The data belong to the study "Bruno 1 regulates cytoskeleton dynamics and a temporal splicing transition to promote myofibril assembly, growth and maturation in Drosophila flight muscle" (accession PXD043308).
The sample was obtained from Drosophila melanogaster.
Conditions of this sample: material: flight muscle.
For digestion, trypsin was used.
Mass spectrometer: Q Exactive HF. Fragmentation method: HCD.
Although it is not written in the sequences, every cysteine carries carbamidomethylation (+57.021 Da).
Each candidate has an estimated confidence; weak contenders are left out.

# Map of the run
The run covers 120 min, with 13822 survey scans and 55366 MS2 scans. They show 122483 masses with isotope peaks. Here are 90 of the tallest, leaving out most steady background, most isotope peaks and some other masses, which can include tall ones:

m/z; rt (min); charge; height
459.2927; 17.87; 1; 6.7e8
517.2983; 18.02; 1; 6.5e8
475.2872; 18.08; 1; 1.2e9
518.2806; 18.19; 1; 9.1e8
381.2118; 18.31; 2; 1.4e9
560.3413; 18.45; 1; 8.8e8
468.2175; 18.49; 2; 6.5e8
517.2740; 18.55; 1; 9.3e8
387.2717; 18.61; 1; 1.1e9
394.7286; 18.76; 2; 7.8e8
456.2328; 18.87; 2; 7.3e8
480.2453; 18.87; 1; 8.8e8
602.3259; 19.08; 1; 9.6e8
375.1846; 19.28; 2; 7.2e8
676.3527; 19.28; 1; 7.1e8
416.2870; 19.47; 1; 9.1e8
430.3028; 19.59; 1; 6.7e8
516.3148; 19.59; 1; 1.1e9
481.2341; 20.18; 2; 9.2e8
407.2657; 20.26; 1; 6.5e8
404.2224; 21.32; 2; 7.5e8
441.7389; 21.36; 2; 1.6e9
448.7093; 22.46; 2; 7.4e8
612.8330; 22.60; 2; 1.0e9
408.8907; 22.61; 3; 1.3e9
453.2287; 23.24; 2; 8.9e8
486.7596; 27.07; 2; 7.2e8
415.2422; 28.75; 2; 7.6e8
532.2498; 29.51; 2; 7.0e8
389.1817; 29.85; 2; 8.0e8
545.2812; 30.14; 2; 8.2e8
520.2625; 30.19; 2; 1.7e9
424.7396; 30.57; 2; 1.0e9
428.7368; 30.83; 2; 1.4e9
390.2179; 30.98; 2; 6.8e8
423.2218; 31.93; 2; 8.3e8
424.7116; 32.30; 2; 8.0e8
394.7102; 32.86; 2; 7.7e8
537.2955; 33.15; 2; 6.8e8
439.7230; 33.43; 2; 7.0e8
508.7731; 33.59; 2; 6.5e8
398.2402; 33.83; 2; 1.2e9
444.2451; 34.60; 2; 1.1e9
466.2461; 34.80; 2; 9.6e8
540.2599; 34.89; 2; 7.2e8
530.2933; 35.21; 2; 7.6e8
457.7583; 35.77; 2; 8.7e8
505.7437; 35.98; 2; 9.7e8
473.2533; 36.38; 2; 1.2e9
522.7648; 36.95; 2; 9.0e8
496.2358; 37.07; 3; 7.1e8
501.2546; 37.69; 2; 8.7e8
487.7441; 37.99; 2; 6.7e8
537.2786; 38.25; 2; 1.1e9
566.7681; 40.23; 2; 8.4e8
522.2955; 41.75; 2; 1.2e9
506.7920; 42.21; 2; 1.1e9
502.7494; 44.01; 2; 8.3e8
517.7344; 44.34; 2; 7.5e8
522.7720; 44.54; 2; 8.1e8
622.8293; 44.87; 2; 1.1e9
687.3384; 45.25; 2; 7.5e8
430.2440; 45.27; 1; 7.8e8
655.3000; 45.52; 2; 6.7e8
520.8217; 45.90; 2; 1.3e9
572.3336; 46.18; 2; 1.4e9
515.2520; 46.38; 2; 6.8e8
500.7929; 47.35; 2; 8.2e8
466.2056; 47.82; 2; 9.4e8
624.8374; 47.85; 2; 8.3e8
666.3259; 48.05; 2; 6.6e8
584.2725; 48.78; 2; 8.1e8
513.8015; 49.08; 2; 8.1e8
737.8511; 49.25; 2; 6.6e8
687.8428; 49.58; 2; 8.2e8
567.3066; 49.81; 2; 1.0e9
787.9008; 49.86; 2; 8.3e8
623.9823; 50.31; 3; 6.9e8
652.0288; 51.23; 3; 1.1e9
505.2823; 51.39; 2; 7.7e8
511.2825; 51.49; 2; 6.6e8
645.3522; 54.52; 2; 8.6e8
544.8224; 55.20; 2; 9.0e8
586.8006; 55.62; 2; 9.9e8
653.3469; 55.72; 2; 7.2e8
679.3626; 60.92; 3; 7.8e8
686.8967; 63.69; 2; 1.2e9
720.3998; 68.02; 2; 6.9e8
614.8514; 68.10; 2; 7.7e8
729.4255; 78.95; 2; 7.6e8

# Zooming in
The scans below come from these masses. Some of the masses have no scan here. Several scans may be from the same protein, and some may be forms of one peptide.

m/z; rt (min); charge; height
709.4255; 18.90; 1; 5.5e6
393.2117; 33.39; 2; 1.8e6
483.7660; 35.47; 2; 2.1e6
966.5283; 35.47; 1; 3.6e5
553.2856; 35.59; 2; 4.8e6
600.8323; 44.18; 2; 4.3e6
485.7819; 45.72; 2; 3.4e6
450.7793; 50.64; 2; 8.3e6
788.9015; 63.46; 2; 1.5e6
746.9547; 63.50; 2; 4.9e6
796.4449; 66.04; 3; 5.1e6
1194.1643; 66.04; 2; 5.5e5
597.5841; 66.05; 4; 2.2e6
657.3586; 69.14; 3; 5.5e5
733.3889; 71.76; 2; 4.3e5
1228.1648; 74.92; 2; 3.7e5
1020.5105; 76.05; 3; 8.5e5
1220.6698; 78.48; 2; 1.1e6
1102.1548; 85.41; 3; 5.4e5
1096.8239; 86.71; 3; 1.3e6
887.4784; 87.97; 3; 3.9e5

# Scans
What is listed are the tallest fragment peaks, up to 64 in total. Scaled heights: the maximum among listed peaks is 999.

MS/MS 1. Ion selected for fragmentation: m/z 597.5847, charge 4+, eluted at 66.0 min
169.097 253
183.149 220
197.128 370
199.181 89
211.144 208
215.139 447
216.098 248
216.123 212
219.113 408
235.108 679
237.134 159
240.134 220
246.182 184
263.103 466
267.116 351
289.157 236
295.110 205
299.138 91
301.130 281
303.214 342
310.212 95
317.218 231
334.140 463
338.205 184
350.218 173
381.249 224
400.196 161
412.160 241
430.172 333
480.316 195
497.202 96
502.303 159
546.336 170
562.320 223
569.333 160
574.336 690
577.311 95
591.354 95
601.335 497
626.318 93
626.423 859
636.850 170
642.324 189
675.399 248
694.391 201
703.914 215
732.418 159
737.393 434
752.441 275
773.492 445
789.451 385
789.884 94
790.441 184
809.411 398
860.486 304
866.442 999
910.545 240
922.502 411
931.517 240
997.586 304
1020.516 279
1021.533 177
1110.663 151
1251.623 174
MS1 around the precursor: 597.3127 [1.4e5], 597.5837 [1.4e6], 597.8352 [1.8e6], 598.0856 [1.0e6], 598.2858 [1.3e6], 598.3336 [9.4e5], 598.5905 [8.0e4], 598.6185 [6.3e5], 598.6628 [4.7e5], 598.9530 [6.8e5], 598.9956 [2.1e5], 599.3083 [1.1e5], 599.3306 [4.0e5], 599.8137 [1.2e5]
Assignments: y2 +VK 246.182 | y3 +A 317.218 | y6 +PLV 626.423 | y7 +F 773.492 | y8 +H 910.545 | y9 +S 997.586 | y10 +L 1110.663 | y11²⁺ +A 591.354 | y13²⁺ +PA 675.399 | y14²⁺ +G 703.914 | y15²⁺ +P 752.441 | b3-H2O 338.205 | b5-H2O 574.336 | b6-H2O 737.393 | b7-H2O 866.442 | b9-H2O 1020.516 | a2 215.139 | int PAA 240.134 | int PLV 310.212 | int LVH 350.218 | int PLVA 381.249 | int VHY 400.196 | int HYE-H2O 412.160 | int HYE 430.172 | int PLVAV 480.316 | int PAALSH 577.311
Proposed sequence: ELLVHYEPGPAALSHFPLVAVK
Confidence: 0.99
Looks chimeric with: DFAAGGISAAVSK/2 at m/z 597.31, with b2 263.103 | b3 334.140 | y6 562.320 | y10 860.486 | y11 931.517

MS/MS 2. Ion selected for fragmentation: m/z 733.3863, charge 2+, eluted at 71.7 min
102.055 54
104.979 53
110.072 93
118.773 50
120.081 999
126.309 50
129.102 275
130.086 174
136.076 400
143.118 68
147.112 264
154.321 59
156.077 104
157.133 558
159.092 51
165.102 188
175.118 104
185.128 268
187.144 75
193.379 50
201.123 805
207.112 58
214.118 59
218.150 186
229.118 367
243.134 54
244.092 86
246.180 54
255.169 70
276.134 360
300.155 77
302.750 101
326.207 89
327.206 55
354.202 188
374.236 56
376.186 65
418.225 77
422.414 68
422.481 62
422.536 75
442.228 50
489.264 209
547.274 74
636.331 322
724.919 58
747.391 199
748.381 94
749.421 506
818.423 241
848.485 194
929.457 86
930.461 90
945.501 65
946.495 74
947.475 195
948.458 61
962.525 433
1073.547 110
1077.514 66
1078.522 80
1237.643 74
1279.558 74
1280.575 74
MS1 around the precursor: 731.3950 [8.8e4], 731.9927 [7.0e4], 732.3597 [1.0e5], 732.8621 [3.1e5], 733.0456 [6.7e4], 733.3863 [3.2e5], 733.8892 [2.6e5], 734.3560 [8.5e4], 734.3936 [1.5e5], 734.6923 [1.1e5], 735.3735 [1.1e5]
Assignments: y1 +K 147.112 | y2 +V 246.180 | y3 +Q 374.236 | y4 +D 489.264 | y5 +F 636.331 | y6 +L 749.421 | y7 +V 848.485 | y8 +N 962.525 | y10 +FQ 1237.643 | b2 +DI 229.118 | b3 +F 376.186 | y1-H2O 129.102 | y1-NH3 130.086 | y8-NH3 945.501 | y9-NH3 1073.547 | a2 201.123 | int NV 214.118 | int DQ 244.092 | int FQ 276.134 | Imm-F 120.081
Proposed sequence: DIFQNVLFDQVK
Confidence: 0.99
Looks chimeric with: ALDSMQASLEAEAK/2 at m/z 732.36, with b2 185.128 | y2 218.150 | b3 300.155 | y4 418.225 | y8 818.423 | y10 1077.514

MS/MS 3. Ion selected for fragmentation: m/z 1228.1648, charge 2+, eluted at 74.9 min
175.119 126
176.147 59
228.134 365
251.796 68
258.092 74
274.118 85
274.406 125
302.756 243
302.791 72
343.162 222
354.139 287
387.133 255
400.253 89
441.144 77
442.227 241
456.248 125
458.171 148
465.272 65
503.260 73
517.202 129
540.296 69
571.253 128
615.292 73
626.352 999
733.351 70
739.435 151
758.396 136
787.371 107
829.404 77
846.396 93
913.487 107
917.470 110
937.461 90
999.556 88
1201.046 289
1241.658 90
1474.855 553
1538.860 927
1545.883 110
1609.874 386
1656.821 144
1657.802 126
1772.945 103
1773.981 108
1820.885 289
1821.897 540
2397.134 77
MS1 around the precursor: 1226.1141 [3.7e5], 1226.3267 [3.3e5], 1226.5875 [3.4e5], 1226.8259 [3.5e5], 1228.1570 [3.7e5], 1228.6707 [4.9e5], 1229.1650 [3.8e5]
Assignments: y4 400.253 | y6 +PE 626.352 | y7 +I 739.435 | y9 +LM[Oxidation] 999.556 | y11 +EI 1241.658 | y14 +PTV 1538.860 | y15 +A 1609.874 | y16 +Y 1772.945 | b2 +IN 228.134 | b4 +LD 456.248 | b8 917.470 | y14-CH4SO 1474.855 | y15-CH4SO 1545.883 | b7-NH3 829.404 | int NLD 343.162 | int NLDV 442.227
Proposed sequence: INLDVQYAPTVEILM[Oxidation]IPEGPVK
Confidence: 0.90

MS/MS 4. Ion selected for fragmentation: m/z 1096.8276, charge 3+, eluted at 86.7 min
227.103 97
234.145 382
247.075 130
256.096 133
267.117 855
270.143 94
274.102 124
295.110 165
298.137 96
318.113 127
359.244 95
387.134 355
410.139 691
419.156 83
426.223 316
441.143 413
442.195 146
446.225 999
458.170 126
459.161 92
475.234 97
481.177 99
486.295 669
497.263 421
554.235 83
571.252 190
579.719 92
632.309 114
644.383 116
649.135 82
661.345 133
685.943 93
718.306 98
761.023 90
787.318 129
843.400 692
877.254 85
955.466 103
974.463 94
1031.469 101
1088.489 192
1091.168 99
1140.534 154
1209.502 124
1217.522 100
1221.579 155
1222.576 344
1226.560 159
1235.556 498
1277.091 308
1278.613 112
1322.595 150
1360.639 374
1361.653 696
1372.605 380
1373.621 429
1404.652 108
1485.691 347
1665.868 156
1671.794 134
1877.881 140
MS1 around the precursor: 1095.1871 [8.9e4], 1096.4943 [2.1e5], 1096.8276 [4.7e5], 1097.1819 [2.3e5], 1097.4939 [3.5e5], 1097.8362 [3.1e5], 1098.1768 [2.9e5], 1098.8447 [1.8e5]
Assignments: y2 +SK 234.145 | y4 +PD 446.225 | y5 +W 632.309 | y7 +PN 843.400 | y9 +NM 1088.489 | y10 +F 1235.556 | y11 +H 1372.605 | y12 +L 1485.691 | y14 +SV 1671.794 | y24²⁺ 1360.639 | b2 +YM 295.110 | b3 +D 410.139 | b4 +A 481.177 | y10-H2O 1217.522 | a2 267.117 | int MD 247.075 | int DAS-H2O 256.096 | int PAT 270.143 | int DAS 274.102 | int MDA 318.113 | int PATGD 442.195
Proposed sequence: YMDASPATGDFESMLSVLHFNMPNWPDSK isolated at M+1
Confidence: 0.90

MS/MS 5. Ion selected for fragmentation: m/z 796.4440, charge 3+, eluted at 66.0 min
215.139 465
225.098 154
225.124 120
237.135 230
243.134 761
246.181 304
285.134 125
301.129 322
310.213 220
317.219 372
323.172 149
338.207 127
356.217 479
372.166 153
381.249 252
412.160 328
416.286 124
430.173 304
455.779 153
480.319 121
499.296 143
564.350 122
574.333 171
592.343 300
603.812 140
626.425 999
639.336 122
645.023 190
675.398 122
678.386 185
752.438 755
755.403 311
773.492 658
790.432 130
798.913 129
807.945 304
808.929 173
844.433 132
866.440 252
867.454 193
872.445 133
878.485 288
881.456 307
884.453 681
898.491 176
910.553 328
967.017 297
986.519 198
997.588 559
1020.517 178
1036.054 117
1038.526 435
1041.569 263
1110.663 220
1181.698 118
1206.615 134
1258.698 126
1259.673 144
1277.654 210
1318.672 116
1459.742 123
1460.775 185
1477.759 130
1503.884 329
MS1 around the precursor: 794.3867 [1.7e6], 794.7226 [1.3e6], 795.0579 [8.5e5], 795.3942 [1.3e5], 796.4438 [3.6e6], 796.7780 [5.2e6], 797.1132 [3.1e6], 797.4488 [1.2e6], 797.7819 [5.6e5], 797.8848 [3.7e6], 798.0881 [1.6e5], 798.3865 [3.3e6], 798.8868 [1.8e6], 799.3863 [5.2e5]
The same neutral mass as scan 1, at another charge and at about the same time. Recurring here: scan 1's y3, y6, y7, y8, y9, y10, y13²⁺ and y15²⁺.
Assignments: y2 +VK 246.181 | y3 +A 317.219 | y4 +V 416.286 | y6 +PL 626.425 | y7 +F 773.492 | y8 +H 910.553 | y8²⁺ 455.779 | y9 +S 997.588 | y9²⁺ 499.296 | y10 +L 1110.663 | y11 +A 1181.698 | y13²⁺ +PA 675.398 | y15 +PG 1503.884 | y15²⁺ 752.438 | y17²⁺ +YE 898.491 | y18²⁺ +H 967.017 | b2 +EL 243.134 | b3 +L 356.217 | b5 +VH 592.343 | b6 +Y 755.403 | b7 +E 884.453 | b9 +PG 1038.526 | b11 +PA 1206.615 | b11²⁺ 603.812 | b12 +A 1277.654 | b12²⁺ 639.336 | b14 +LS 1477.759 | b16²⁺ +HF 881.456 | b18²⁺ +PL 986.519 | b19²⁺ +V 1036.054 | y16-H2O²⁺ 807.945 | b2-H2O 225.124 | b3-H2O 338.207 | b5-H2O 574.333 | b7-H2O 866.440 | b9-H2O 1020.517 | b14-H2O 1459.742 | b15-H2O²⁺ 798.913 | b16-H2O²⁺ 872.445 | a2 215.139 | a5 564.350 | p-H2O³⁺ 790.432 | int SH 225.098 | int VH 237.135 | int HF 285.134 | int HY 301.129 | int PLV 310.213 | int PGPA 323.172 | int SHF 372.166 | int PLVA 381.249 | int HYE-H2O 412.160 | int HYE 430.173 | int PLVAV 480.319
Proposed sequence: ELLVHYEPGPAALSHFPLVAVK
Confidence: 0.99

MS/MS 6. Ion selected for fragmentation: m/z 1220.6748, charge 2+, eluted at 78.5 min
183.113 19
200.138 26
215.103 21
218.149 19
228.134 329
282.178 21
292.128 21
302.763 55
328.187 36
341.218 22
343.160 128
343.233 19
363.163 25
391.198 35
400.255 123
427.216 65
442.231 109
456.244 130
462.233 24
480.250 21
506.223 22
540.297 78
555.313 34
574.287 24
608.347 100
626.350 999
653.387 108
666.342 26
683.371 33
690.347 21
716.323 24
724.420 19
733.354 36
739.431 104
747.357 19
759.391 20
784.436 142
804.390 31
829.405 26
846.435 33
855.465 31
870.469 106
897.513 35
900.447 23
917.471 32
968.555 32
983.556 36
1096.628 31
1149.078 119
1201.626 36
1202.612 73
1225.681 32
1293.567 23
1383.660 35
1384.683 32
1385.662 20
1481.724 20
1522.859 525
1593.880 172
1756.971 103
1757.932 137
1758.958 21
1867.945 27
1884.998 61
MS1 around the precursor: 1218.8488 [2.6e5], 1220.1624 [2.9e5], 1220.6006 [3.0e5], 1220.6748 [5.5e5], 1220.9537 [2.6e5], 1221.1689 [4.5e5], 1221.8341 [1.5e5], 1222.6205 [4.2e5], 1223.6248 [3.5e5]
Assignments: y3 +PVK 343.233 | y4 +G 400.255 | y6 +PE 626.350 | y7 +I 739.431 | y8 +M 870.469 | y9 +L 983.556 | y11 +EI 1225.681 | y14 +PTV 1522.859 | y15 +A 1593.880 | y17 +QY 1884.998 | b2 +IN 228.134 | b3 +L 341.218 | b4 +D 456.244 | b5 +V 555.313 | b6 +Q 683.371 | b7 +Y 846.435 | b8 +A 917.471 | b6-NH3 666.342 | b7-NH3 829.405 | b8-NH3 900.447 | a2 200.138 | int DV 215.103 | int QY 292.128 | int LDV 328.187 | int NLD 343.160 | int QYA 363.163 | int VQY 391.198 | int PTVE 427.216 | int NLDV 442.231 | int VQYA 462.233 | int DVQY 506.223 | int PTVEIL 653.387
Proposed sequence: INLDVQYAPTVEILMIPEGPVK isolated at M+1
Confidence: 0.99

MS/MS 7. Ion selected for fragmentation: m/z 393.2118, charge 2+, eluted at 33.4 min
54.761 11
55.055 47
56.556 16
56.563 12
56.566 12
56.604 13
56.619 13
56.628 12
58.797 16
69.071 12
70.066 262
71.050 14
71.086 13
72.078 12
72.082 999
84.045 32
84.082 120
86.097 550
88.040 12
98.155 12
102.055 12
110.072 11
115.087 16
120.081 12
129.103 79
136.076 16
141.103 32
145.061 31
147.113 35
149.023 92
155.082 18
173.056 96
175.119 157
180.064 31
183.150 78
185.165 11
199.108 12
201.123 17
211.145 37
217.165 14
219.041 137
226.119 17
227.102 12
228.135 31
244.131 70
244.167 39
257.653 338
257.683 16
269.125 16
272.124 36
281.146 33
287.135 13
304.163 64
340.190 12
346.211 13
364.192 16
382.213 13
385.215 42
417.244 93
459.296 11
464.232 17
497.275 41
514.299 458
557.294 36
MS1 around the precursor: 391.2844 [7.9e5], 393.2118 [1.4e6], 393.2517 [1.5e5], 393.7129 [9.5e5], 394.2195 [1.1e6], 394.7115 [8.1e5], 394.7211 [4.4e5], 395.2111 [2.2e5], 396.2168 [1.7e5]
Assignments: y1 +R 175.119 | y2 +E 304.163 | y3 +I 417.244 | y4 +P 514.299 | y4²⁺ 257.653 | b2 +DG 173.056 | b3 +V 272.124 | y2-NH3 287.135 | y4-NH3 497.275 | a1 88.040 | a2 145.061 | a3 244.131 | int PI-CO 183.150 | int PI 211.145 | Imm-P 70.066 | Imm-V 72.082 | Imm-E-H2O 84.045 | Imm-L/I 86.097 | Imm-E 102.055
Proposed sequence: DGVPIER
Confidence: 0.98

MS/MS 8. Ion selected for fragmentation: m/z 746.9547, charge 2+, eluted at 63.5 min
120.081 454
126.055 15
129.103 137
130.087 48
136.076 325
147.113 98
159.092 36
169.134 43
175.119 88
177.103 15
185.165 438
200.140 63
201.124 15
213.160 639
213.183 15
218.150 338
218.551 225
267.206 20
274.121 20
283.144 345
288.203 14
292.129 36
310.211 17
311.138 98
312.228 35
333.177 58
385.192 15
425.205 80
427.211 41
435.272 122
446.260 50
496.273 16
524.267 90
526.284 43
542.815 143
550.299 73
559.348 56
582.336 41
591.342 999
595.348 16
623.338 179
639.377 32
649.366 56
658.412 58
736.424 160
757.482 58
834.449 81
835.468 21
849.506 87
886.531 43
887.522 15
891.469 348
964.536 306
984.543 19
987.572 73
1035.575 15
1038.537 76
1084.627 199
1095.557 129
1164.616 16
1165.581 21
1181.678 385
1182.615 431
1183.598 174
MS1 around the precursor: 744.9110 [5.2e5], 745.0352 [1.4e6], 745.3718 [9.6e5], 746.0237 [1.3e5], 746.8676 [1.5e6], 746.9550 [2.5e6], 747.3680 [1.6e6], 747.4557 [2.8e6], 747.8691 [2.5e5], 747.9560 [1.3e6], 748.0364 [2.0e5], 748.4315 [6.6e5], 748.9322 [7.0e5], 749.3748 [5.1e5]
Assignments: y1 +K 147.113 | y2 +A 218.150 | y3 +D 333.177 | y4 +L 446.260 | y5 +I 559.348 | y6 +V 658.412 | y7 +V 757.482 | y8 +E 886.531 | y9 +T 987.572 | y10 +P 1084.627 | y10²⁺ 542.815 | y11 +P 1181.678 | y11²⁺ 591.342 | b2 +VL 213.160 | b3 +V 312.228 | b7 736.424 | y1-H2O 129.103 | y1-NH3 130.087 | y2-H2O 200.140 | y2-NH3 201.124 | y11-H2O²⁺ 582.336 | a2 185.165 | int LVP 310.211 | int PPTE 425.205 | int PTEVV 526.284 | int PPTEVV 623.338
Proposed sequence: VLVPPTEVVILDAK
Confidence: 0.99
Looks chimeric with: FYSGFGGQVDFIR/2 at m/z 746.86, with y1 175.119 | y2 288.203 | b2 311.138 | y3 435.272 | y4 550.299 | y5 649.366 | y7 834.449 | y8 891.469 | y9 1038.537 | y10 1095.557

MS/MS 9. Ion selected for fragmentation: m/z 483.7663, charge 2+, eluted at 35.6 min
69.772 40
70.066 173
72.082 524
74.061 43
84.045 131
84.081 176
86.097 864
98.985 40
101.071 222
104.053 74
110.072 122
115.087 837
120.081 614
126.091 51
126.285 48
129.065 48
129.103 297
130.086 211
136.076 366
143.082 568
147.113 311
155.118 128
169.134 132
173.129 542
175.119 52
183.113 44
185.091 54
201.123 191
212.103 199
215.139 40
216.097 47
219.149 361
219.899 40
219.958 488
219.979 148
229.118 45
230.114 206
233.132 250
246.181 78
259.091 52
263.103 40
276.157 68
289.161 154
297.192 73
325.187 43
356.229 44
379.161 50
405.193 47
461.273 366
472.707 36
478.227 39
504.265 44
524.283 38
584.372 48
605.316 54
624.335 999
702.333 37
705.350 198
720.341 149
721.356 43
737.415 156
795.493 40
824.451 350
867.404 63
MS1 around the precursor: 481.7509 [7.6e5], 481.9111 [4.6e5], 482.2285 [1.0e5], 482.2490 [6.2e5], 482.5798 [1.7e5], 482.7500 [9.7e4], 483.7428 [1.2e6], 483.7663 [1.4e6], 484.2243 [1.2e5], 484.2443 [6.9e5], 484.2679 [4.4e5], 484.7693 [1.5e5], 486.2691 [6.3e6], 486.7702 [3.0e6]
Assignments: y1 +K 147.113 | y2 +V 246.181 | y4 +SQ 461.273 | y5 +Y 624.335 | y6 +L 737.415 | y7 +S 824.451 | b2 +AA 143.082 | b3 +S 230.114 | b7 721.356 | y1-H2O 129.103 | y1-NH3 130.086 | y3-H2O 356.229 | b3-H2O 212.103 | b4-H2O 325.187 | a2 115.087 | int SL-CO 173.129 | int SL-H2O 183.113 | int SL 201.123 | int SQ 216.097 | int YSQ 379.161 | int YSQV 478.227 | Imm-V 72.082 | Imm-Q-NH3 84.045 | Imm-K-NH3 84.081 | Imm-L/I 86.097 | Imm-Q 101.071 | Imm-Y 136.076
Proposed sequence: AASLYSQVK
Confidence: 0.99
Looks chimeric with: VFDTVEEK/2 at m/z 483.74, with y2 276.157 | y4 504.265 | y5 605.316 | y6 720.341 | y7 867.404

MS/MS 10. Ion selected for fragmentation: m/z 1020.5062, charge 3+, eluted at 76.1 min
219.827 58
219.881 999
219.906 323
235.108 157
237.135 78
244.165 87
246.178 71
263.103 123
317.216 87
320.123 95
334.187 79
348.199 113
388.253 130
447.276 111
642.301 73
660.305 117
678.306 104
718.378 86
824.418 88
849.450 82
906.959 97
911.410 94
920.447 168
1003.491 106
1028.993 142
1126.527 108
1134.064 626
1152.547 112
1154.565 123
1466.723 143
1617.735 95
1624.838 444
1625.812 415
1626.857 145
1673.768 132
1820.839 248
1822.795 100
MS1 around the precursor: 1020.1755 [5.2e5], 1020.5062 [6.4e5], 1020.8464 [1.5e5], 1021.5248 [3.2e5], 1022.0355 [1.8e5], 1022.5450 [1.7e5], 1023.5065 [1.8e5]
Assignments: y3 +LGK 317.216 | y4 +A 388.253 | y11 1152.547 | y16 1673.768 | y17 +F 1820.839 | y19²⁺ +HV 1028.993 | y21²⁺ +PL 1134.064 | b2 +DF 263.103 | b3 +G 320.123 | b7 678.306 | y10-H2O 1003.491 | b7-H2O 660.305 | a2 235.108 | int PLH 348.199
Proposed sequence: DFGSTLGIPLHVFGPETHMTAICGMALGK isolated at M+2
Confidence: 0.90

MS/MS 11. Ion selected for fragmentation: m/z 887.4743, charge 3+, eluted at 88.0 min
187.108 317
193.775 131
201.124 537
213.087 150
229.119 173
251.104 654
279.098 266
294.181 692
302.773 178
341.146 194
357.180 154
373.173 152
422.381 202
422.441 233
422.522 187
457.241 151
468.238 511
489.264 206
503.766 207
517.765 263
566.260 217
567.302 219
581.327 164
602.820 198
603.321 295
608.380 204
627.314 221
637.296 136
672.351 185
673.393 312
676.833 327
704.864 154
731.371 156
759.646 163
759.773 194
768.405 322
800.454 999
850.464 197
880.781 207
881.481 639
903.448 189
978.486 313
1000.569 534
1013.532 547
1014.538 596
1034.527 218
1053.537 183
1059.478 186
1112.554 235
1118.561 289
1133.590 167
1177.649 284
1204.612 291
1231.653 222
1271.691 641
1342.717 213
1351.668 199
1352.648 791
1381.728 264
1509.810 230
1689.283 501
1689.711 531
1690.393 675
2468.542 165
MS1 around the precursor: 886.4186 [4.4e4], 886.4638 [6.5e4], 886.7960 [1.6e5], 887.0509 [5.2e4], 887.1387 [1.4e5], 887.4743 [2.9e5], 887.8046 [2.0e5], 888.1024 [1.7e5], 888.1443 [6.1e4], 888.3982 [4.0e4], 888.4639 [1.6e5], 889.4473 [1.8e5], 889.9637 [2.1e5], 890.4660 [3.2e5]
Assignments: y8 800.454 | y10 +LS 1000.569 | y13 +GDV 1271.691 | y14 +A 1342.717 | b5 566.260 | b8²⁺ +LQQ 468.238 | b9 +V 1034.527 | b9²⁺ 517.765 | b10 +V 1133.590 | b10²⁺ 567.302 | b11 +A 1204.612 | b11²⁺ 602.820 | y16-NH3 1509.810 | p-NH3³⁺ 881.481 | int IAGD 357.180 | b11²⁺ M+1 603.321
Proposed sequence: GEEHILQQVVAIAGDVLSPGLGISEK isolated at M+1
Confidence: 0.90

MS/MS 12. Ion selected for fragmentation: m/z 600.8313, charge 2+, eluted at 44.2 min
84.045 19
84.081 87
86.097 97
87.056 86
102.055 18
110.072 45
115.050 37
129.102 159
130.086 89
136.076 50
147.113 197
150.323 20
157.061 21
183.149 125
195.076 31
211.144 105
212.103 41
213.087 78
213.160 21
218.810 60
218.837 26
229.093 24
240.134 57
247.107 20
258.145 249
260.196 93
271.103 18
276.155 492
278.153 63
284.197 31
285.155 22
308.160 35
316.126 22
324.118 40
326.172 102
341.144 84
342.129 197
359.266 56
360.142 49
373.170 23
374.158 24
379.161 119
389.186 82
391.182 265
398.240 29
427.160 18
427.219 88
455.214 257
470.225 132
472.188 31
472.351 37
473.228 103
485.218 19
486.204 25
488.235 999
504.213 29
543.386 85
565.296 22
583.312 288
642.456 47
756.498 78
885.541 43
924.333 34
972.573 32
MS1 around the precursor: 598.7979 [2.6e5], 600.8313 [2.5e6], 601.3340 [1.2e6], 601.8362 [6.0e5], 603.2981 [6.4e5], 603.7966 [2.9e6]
Assignments: y1 +K 147.113 | y2 +I 260.196 | y3 +V 359.266 | y4 +L 472.351 | y5 +A 543.386 | y6 +V 642.456 | y7 +N 756.498 | y8 +E 885.541 | y9 +S 972.573 | b2 +GG 115.050 | b3 +N 229.093 | b4 +S 316.126 | y1-H2O 129.102 | y1-NH3 130.086 | b5-H2O 427.160 | a2 87.056 | Imm-E-H2O 84.045 | Imm-K-NH3 84.081 | Imm-L/I 86.097 | Imm-E 102.055
Proposed sequence: GGNSENVALVIK
Confidence: 0.99

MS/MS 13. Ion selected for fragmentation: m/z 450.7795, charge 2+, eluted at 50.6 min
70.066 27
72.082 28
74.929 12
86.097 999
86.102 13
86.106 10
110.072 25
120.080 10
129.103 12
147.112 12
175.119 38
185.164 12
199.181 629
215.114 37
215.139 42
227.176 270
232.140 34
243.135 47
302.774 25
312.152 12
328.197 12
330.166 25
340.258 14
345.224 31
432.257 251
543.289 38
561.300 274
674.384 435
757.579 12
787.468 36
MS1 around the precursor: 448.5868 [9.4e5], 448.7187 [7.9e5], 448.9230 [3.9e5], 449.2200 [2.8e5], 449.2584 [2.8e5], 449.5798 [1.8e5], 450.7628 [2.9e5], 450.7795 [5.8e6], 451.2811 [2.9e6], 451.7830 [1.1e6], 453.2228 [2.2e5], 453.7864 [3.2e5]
Assignments: y1 +R 175.119 | y2 +G 232.140 | y3 +I 345.224 | y4 +S 432.257 | y5 +E 561.300 | y6 +L 674.384 | y7 +L 787.468 | b2 +LL 227.176 | b3 +L 340.258 | y2-NH3 215.114 | y3-NH3 328.197 | y5-H2O 543.289 | a2 199.181 | int LE-CO 215.139 | int LE 243.135 | int LES 330.166 | Imm-L/I 86.097
Proposed sequence: LLLESIGR
Confidence: 0.99

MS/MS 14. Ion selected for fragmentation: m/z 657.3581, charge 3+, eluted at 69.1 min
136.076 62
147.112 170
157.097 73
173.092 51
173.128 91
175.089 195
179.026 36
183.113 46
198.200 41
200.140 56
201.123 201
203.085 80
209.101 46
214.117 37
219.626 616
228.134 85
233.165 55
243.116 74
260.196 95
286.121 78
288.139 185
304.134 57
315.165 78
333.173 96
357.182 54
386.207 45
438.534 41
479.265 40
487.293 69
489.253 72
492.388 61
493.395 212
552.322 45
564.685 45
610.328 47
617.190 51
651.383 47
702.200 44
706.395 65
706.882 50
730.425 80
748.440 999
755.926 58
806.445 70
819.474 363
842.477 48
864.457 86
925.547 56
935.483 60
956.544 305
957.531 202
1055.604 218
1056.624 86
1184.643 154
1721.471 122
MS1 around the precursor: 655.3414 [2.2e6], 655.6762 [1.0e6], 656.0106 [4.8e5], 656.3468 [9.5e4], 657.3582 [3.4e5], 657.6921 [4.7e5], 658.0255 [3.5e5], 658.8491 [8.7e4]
Assignments: y1 +K 147.112 | y2 +I 260.196 | y5 +PFF 651.383 | y6 +P 748.440 | y7 +A 819.474 | y8 +H 956.544 | y9 +V 1055.604 | y10 +E 1184.643 | y12²⁺ +NL 706.395 | y13²⁺ +V 755.926 | y14²⁺ +T 806.445 | b2 +GV 157.097 | b3 +M 288.139 | int AT 173.092 | int TV-CO 173.128 | int MA-CO 175.089 | int TV-H2O 183.113 | int NL-CO 200.140 | int TV 201.123 | int MA 203.085 | int VN 214.117 | int NL 228.134 | int MAT-H2O 286.121 | int MAT 304.134 | int TVN 315.165 | int LEVH 479.265 | int PPFF 489.253
Proposed sequence: GVMATVNLEVHAPPFFIK
Confidence: 0.99

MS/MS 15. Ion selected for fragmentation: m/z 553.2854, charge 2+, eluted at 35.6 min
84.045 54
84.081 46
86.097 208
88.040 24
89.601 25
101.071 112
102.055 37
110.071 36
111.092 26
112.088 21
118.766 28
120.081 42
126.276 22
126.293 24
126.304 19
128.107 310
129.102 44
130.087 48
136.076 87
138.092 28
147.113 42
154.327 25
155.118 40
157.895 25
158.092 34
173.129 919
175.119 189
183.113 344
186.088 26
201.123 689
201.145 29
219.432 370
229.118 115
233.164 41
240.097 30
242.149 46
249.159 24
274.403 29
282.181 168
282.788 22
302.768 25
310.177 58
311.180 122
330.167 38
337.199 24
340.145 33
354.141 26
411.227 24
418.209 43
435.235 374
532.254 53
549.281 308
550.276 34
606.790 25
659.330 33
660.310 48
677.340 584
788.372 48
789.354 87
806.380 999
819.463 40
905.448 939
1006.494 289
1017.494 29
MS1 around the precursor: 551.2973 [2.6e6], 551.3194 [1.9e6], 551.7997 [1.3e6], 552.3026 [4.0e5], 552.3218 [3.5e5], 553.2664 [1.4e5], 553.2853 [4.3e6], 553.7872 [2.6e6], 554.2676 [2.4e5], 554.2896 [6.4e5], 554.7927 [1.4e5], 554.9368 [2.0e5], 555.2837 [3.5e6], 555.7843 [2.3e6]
Assignments: y1 +R 175.119 | y3 +PY 435.235 | y4 +N 549.281 | y5 +Q 677.340 | y6 +E 806.380 | y7 +V 905.448 | y8 +T 1006.494 | b2 +VT 201.123 | y1-NH3 158.092 | y3-NH3 418.209 | y4-NH3 532.254 | y5-NH3 660.310 | y6-H2O 788.372 | y6-NH3 789.354 | b2-H2O 183.113 | b3-H2O 282.181 | b4-H2O 411.227 | a2 173.129 | int VE 229.118 | int TVE 330.167 | Imm-E-H2O 84.045 | Imm-Q 101.071 | Imm-E 102.055 | Imm-R-NH3 112.088 | Imm-Y 136.076
Proposed sequence: VTVEQNPYR
Confidence: 0.99

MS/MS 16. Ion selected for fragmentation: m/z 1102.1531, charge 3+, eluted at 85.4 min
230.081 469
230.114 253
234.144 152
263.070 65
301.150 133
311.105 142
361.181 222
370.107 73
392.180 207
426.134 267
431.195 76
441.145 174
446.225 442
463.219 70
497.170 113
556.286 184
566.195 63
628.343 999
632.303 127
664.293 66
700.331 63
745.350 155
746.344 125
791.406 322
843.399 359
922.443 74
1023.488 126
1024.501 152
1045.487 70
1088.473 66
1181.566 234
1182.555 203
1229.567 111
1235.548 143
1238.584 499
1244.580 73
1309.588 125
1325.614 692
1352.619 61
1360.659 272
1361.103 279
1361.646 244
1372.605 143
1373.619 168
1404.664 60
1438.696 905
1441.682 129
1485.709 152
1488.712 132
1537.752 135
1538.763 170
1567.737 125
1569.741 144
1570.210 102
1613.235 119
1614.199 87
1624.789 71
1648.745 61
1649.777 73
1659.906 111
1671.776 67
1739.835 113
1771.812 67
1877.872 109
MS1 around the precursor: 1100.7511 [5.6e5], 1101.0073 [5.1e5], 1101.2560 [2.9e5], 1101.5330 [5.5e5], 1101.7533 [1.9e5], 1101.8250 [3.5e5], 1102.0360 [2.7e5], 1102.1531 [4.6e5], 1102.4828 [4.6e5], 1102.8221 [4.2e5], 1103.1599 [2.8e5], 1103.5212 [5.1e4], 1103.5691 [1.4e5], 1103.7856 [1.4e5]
Assignments: y2 +SK 234.144 | y4 +PD 446.225 | y5 +W 632.303 | y6 +N 746.344 | y7 +P 843.399 | y9 +NM 1088.473 | y10 +F 1235.548 | y11 +H 1372.605 | y14 +SVL 1671.776 | b2 +YM[Oxidation] 311.105 | b3 +D 426.134 | b4 +A 497.170 | y13-NH3 1567.737 | b5-H2O 566.195 | int ATG 230.114 | y11 M+1 1373.619
Proposed sequence: YM[Oxidation]DASPATGDFESMLSVLHFNMPNWPDSK isolated at M+1
Confidence: 0.90

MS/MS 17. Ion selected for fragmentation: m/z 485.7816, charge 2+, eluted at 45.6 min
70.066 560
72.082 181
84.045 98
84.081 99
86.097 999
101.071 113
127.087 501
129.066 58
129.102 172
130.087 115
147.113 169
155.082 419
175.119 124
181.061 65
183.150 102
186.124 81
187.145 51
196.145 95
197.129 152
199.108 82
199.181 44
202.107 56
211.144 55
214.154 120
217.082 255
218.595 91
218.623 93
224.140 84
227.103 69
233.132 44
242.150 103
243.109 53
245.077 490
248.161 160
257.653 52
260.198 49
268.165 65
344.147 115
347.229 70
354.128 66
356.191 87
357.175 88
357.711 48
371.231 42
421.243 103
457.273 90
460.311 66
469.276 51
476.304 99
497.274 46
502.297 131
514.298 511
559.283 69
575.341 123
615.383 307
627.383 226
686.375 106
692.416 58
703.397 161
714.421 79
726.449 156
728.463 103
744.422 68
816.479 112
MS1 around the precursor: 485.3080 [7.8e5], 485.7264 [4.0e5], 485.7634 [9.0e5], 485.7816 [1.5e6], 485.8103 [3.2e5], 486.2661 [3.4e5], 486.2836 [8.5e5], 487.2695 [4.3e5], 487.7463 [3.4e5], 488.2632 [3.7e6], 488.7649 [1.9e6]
Assignments: y1 +K 147.113 | y2 +T 248.161 | y3 +V 347.229 | y4 +I 460.311 | y5 +D 575.341 | y6 +Q 703.397 | y7 +L 816.479 | y8²⁺ +P 457.273 | b2 +GP 155.082 | b3 +L 268.165 | y1-H2O 129.102 | y1-NH3 130.087 | y6-NH3 686.375 | a2 127.087 | int PL-CO 183.150 | int PL 211.144 | int LQ-CO 214.154 | int LQ 242.150 | int LQD 357.175 | Imm-P 70.066 | Imm-V 72.082 | Imm-Q-NH3 84.045 | Imm-K-NH3 84.081 | Imm-L/I 86.097 | Imm-Q 101.071
Proposed sequence: GPLQDIVTK
Confidence: 0.99

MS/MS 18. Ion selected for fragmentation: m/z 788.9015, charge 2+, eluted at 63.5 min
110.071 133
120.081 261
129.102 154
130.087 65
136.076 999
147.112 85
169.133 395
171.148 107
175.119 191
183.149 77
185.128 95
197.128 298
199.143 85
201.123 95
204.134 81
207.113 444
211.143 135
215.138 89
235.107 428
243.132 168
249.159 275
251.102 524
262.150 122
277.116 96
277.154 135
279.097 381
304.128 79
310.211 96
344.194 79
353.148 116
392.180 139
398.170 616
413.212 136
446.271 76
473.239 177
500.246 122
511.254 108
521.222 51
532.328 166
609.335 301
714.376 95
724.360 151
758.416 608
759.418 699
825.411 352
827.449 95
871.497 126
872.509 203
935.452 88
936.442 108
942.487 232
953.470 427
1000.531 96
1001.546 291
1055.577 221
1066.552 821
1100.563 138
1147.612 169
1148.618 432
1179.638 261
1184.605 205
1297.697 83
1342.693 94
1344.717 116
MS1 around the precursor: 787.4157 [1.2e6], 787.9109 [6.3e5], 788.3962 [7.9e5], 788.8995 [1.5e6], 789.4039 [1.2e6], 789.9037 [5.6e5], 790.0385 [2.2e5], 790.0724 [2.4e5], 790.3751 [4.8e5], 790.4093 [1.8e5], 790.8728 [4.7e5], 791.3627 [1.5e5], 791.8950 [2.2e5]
Assignments: y1 +R 175.119 | y2 +S 262.150 | y4 +AI 446.271 | y5 +Y 609.335 | y6 +D 724.360 | y7 +T 825.411 | y7²⁺ 413.212 | y8 +Q 953.470 | y9 +L 1066.552 | y10 +I 1179.638 | y11 +Y 1342.693 | b2 +SF 235.107 | b3 +Y 398.170 | b4 +I 511.254 | y8-H2O 935.452 | y8-NH3 936.442 | a2 207.113 | int AI 185.128 | int IS 201.123 | int YI-CO 249.159 | int YI 277.154 | Imm-F 120.081 | Imm-Y 136.076
Proposed sequence: SFYILQTDYAISR
Confidence: 0.99
Looks chimeric with: DYLELDLTLSHEK/2 at m/z 788.40, with y1 147.112 | b2 279.097 | b3 392.180 | y4 500.246 | b4 521.222 | y6 714.376 | y8 942.487 | y9 1055.577 | y11 1297.697

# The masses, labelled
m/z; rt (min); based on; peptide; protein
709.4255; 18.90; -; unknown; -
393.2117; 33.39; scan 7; DGVPIER; nrm
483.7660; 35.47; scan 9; AASLYSQVK; nrm
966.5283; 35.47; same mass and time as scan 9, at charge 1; AASLYSQVK; nrm
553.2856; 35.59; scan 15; VTVEQNPYR; nrm
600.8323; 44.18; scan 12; GGNSENVALVIK; nrm
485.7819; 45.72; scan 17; GPLQDIVTK; nrm
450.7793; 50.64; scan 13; LLLESIGR; nrm
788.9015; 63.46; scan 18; SFYILQTDYAISR; nrm
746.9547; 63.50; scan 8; VLVPPTEVVILDAK; nrm
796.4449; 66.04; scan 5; ELLVHYEPGPAALSHFPLVAVK; nrm
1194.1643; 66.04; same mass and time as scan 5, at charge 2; ELLVHYEPGPAALSHFPLVAVK; nrm
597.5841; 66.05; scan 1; ELLVHYEPGPAALSHFPLVAVK; nrm
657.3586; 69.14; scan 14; GVMATVNLEVHAPPFFIK; nrm
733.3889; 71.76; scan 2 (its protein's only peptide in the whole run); DIFQNVLFDQVK; Fatty acyl-CoA reductase (Q7K3T3) (rests on one peptide)
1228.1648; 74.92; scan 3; INLDVQYAPTVEILM[Oxidation]IPEGPVK; nrm
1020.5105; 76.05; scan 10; DFGSTLGIPLHVFGPETHMTAICGMALGK isolated at M+2; Acly
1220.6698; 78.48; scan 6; INLDVQYAPTVEILMIPEGPVK isolated at M+1; nrm
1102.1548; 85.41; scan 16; YM[Oxidation]DASPATGDFESMLSVLHFNMPNWPDSK isolated at M+1; nrm
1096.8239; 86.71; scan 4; YMDASPATGDFESMLSVLHFNMPNWPDSK isolated at M+1; nrm
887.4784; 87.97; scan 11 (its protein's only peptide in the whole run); GEEHILQQVVAIAGDVLSPGLGISEK isolated at M+1; Fatty acyl-CoA reductase (Q7K3T3) (rests on one peptide)

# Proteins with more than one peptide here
- Scans 1, 3, 4, 5, 6, 7, 8, 9, 12, 13, 14, 15, 16, 17 and 18: 12 peptides of Neuromusculin, isoform E (nrm, M9NE05). These scans cover residues 104-112, 151-164, 429-440, 467-488, 542-549, 573-594, 623-631, 657-674, 708-714, 725-753, 927-939 and 2172-2180 of its 2192 residues.
- Scans 2 and 11: 2 peptides of Fatty acyl-CoA reductase (Dmel\CG1441, Q7K3T3). These scans cover residues 82-93 and 97-122 of its 517 residues.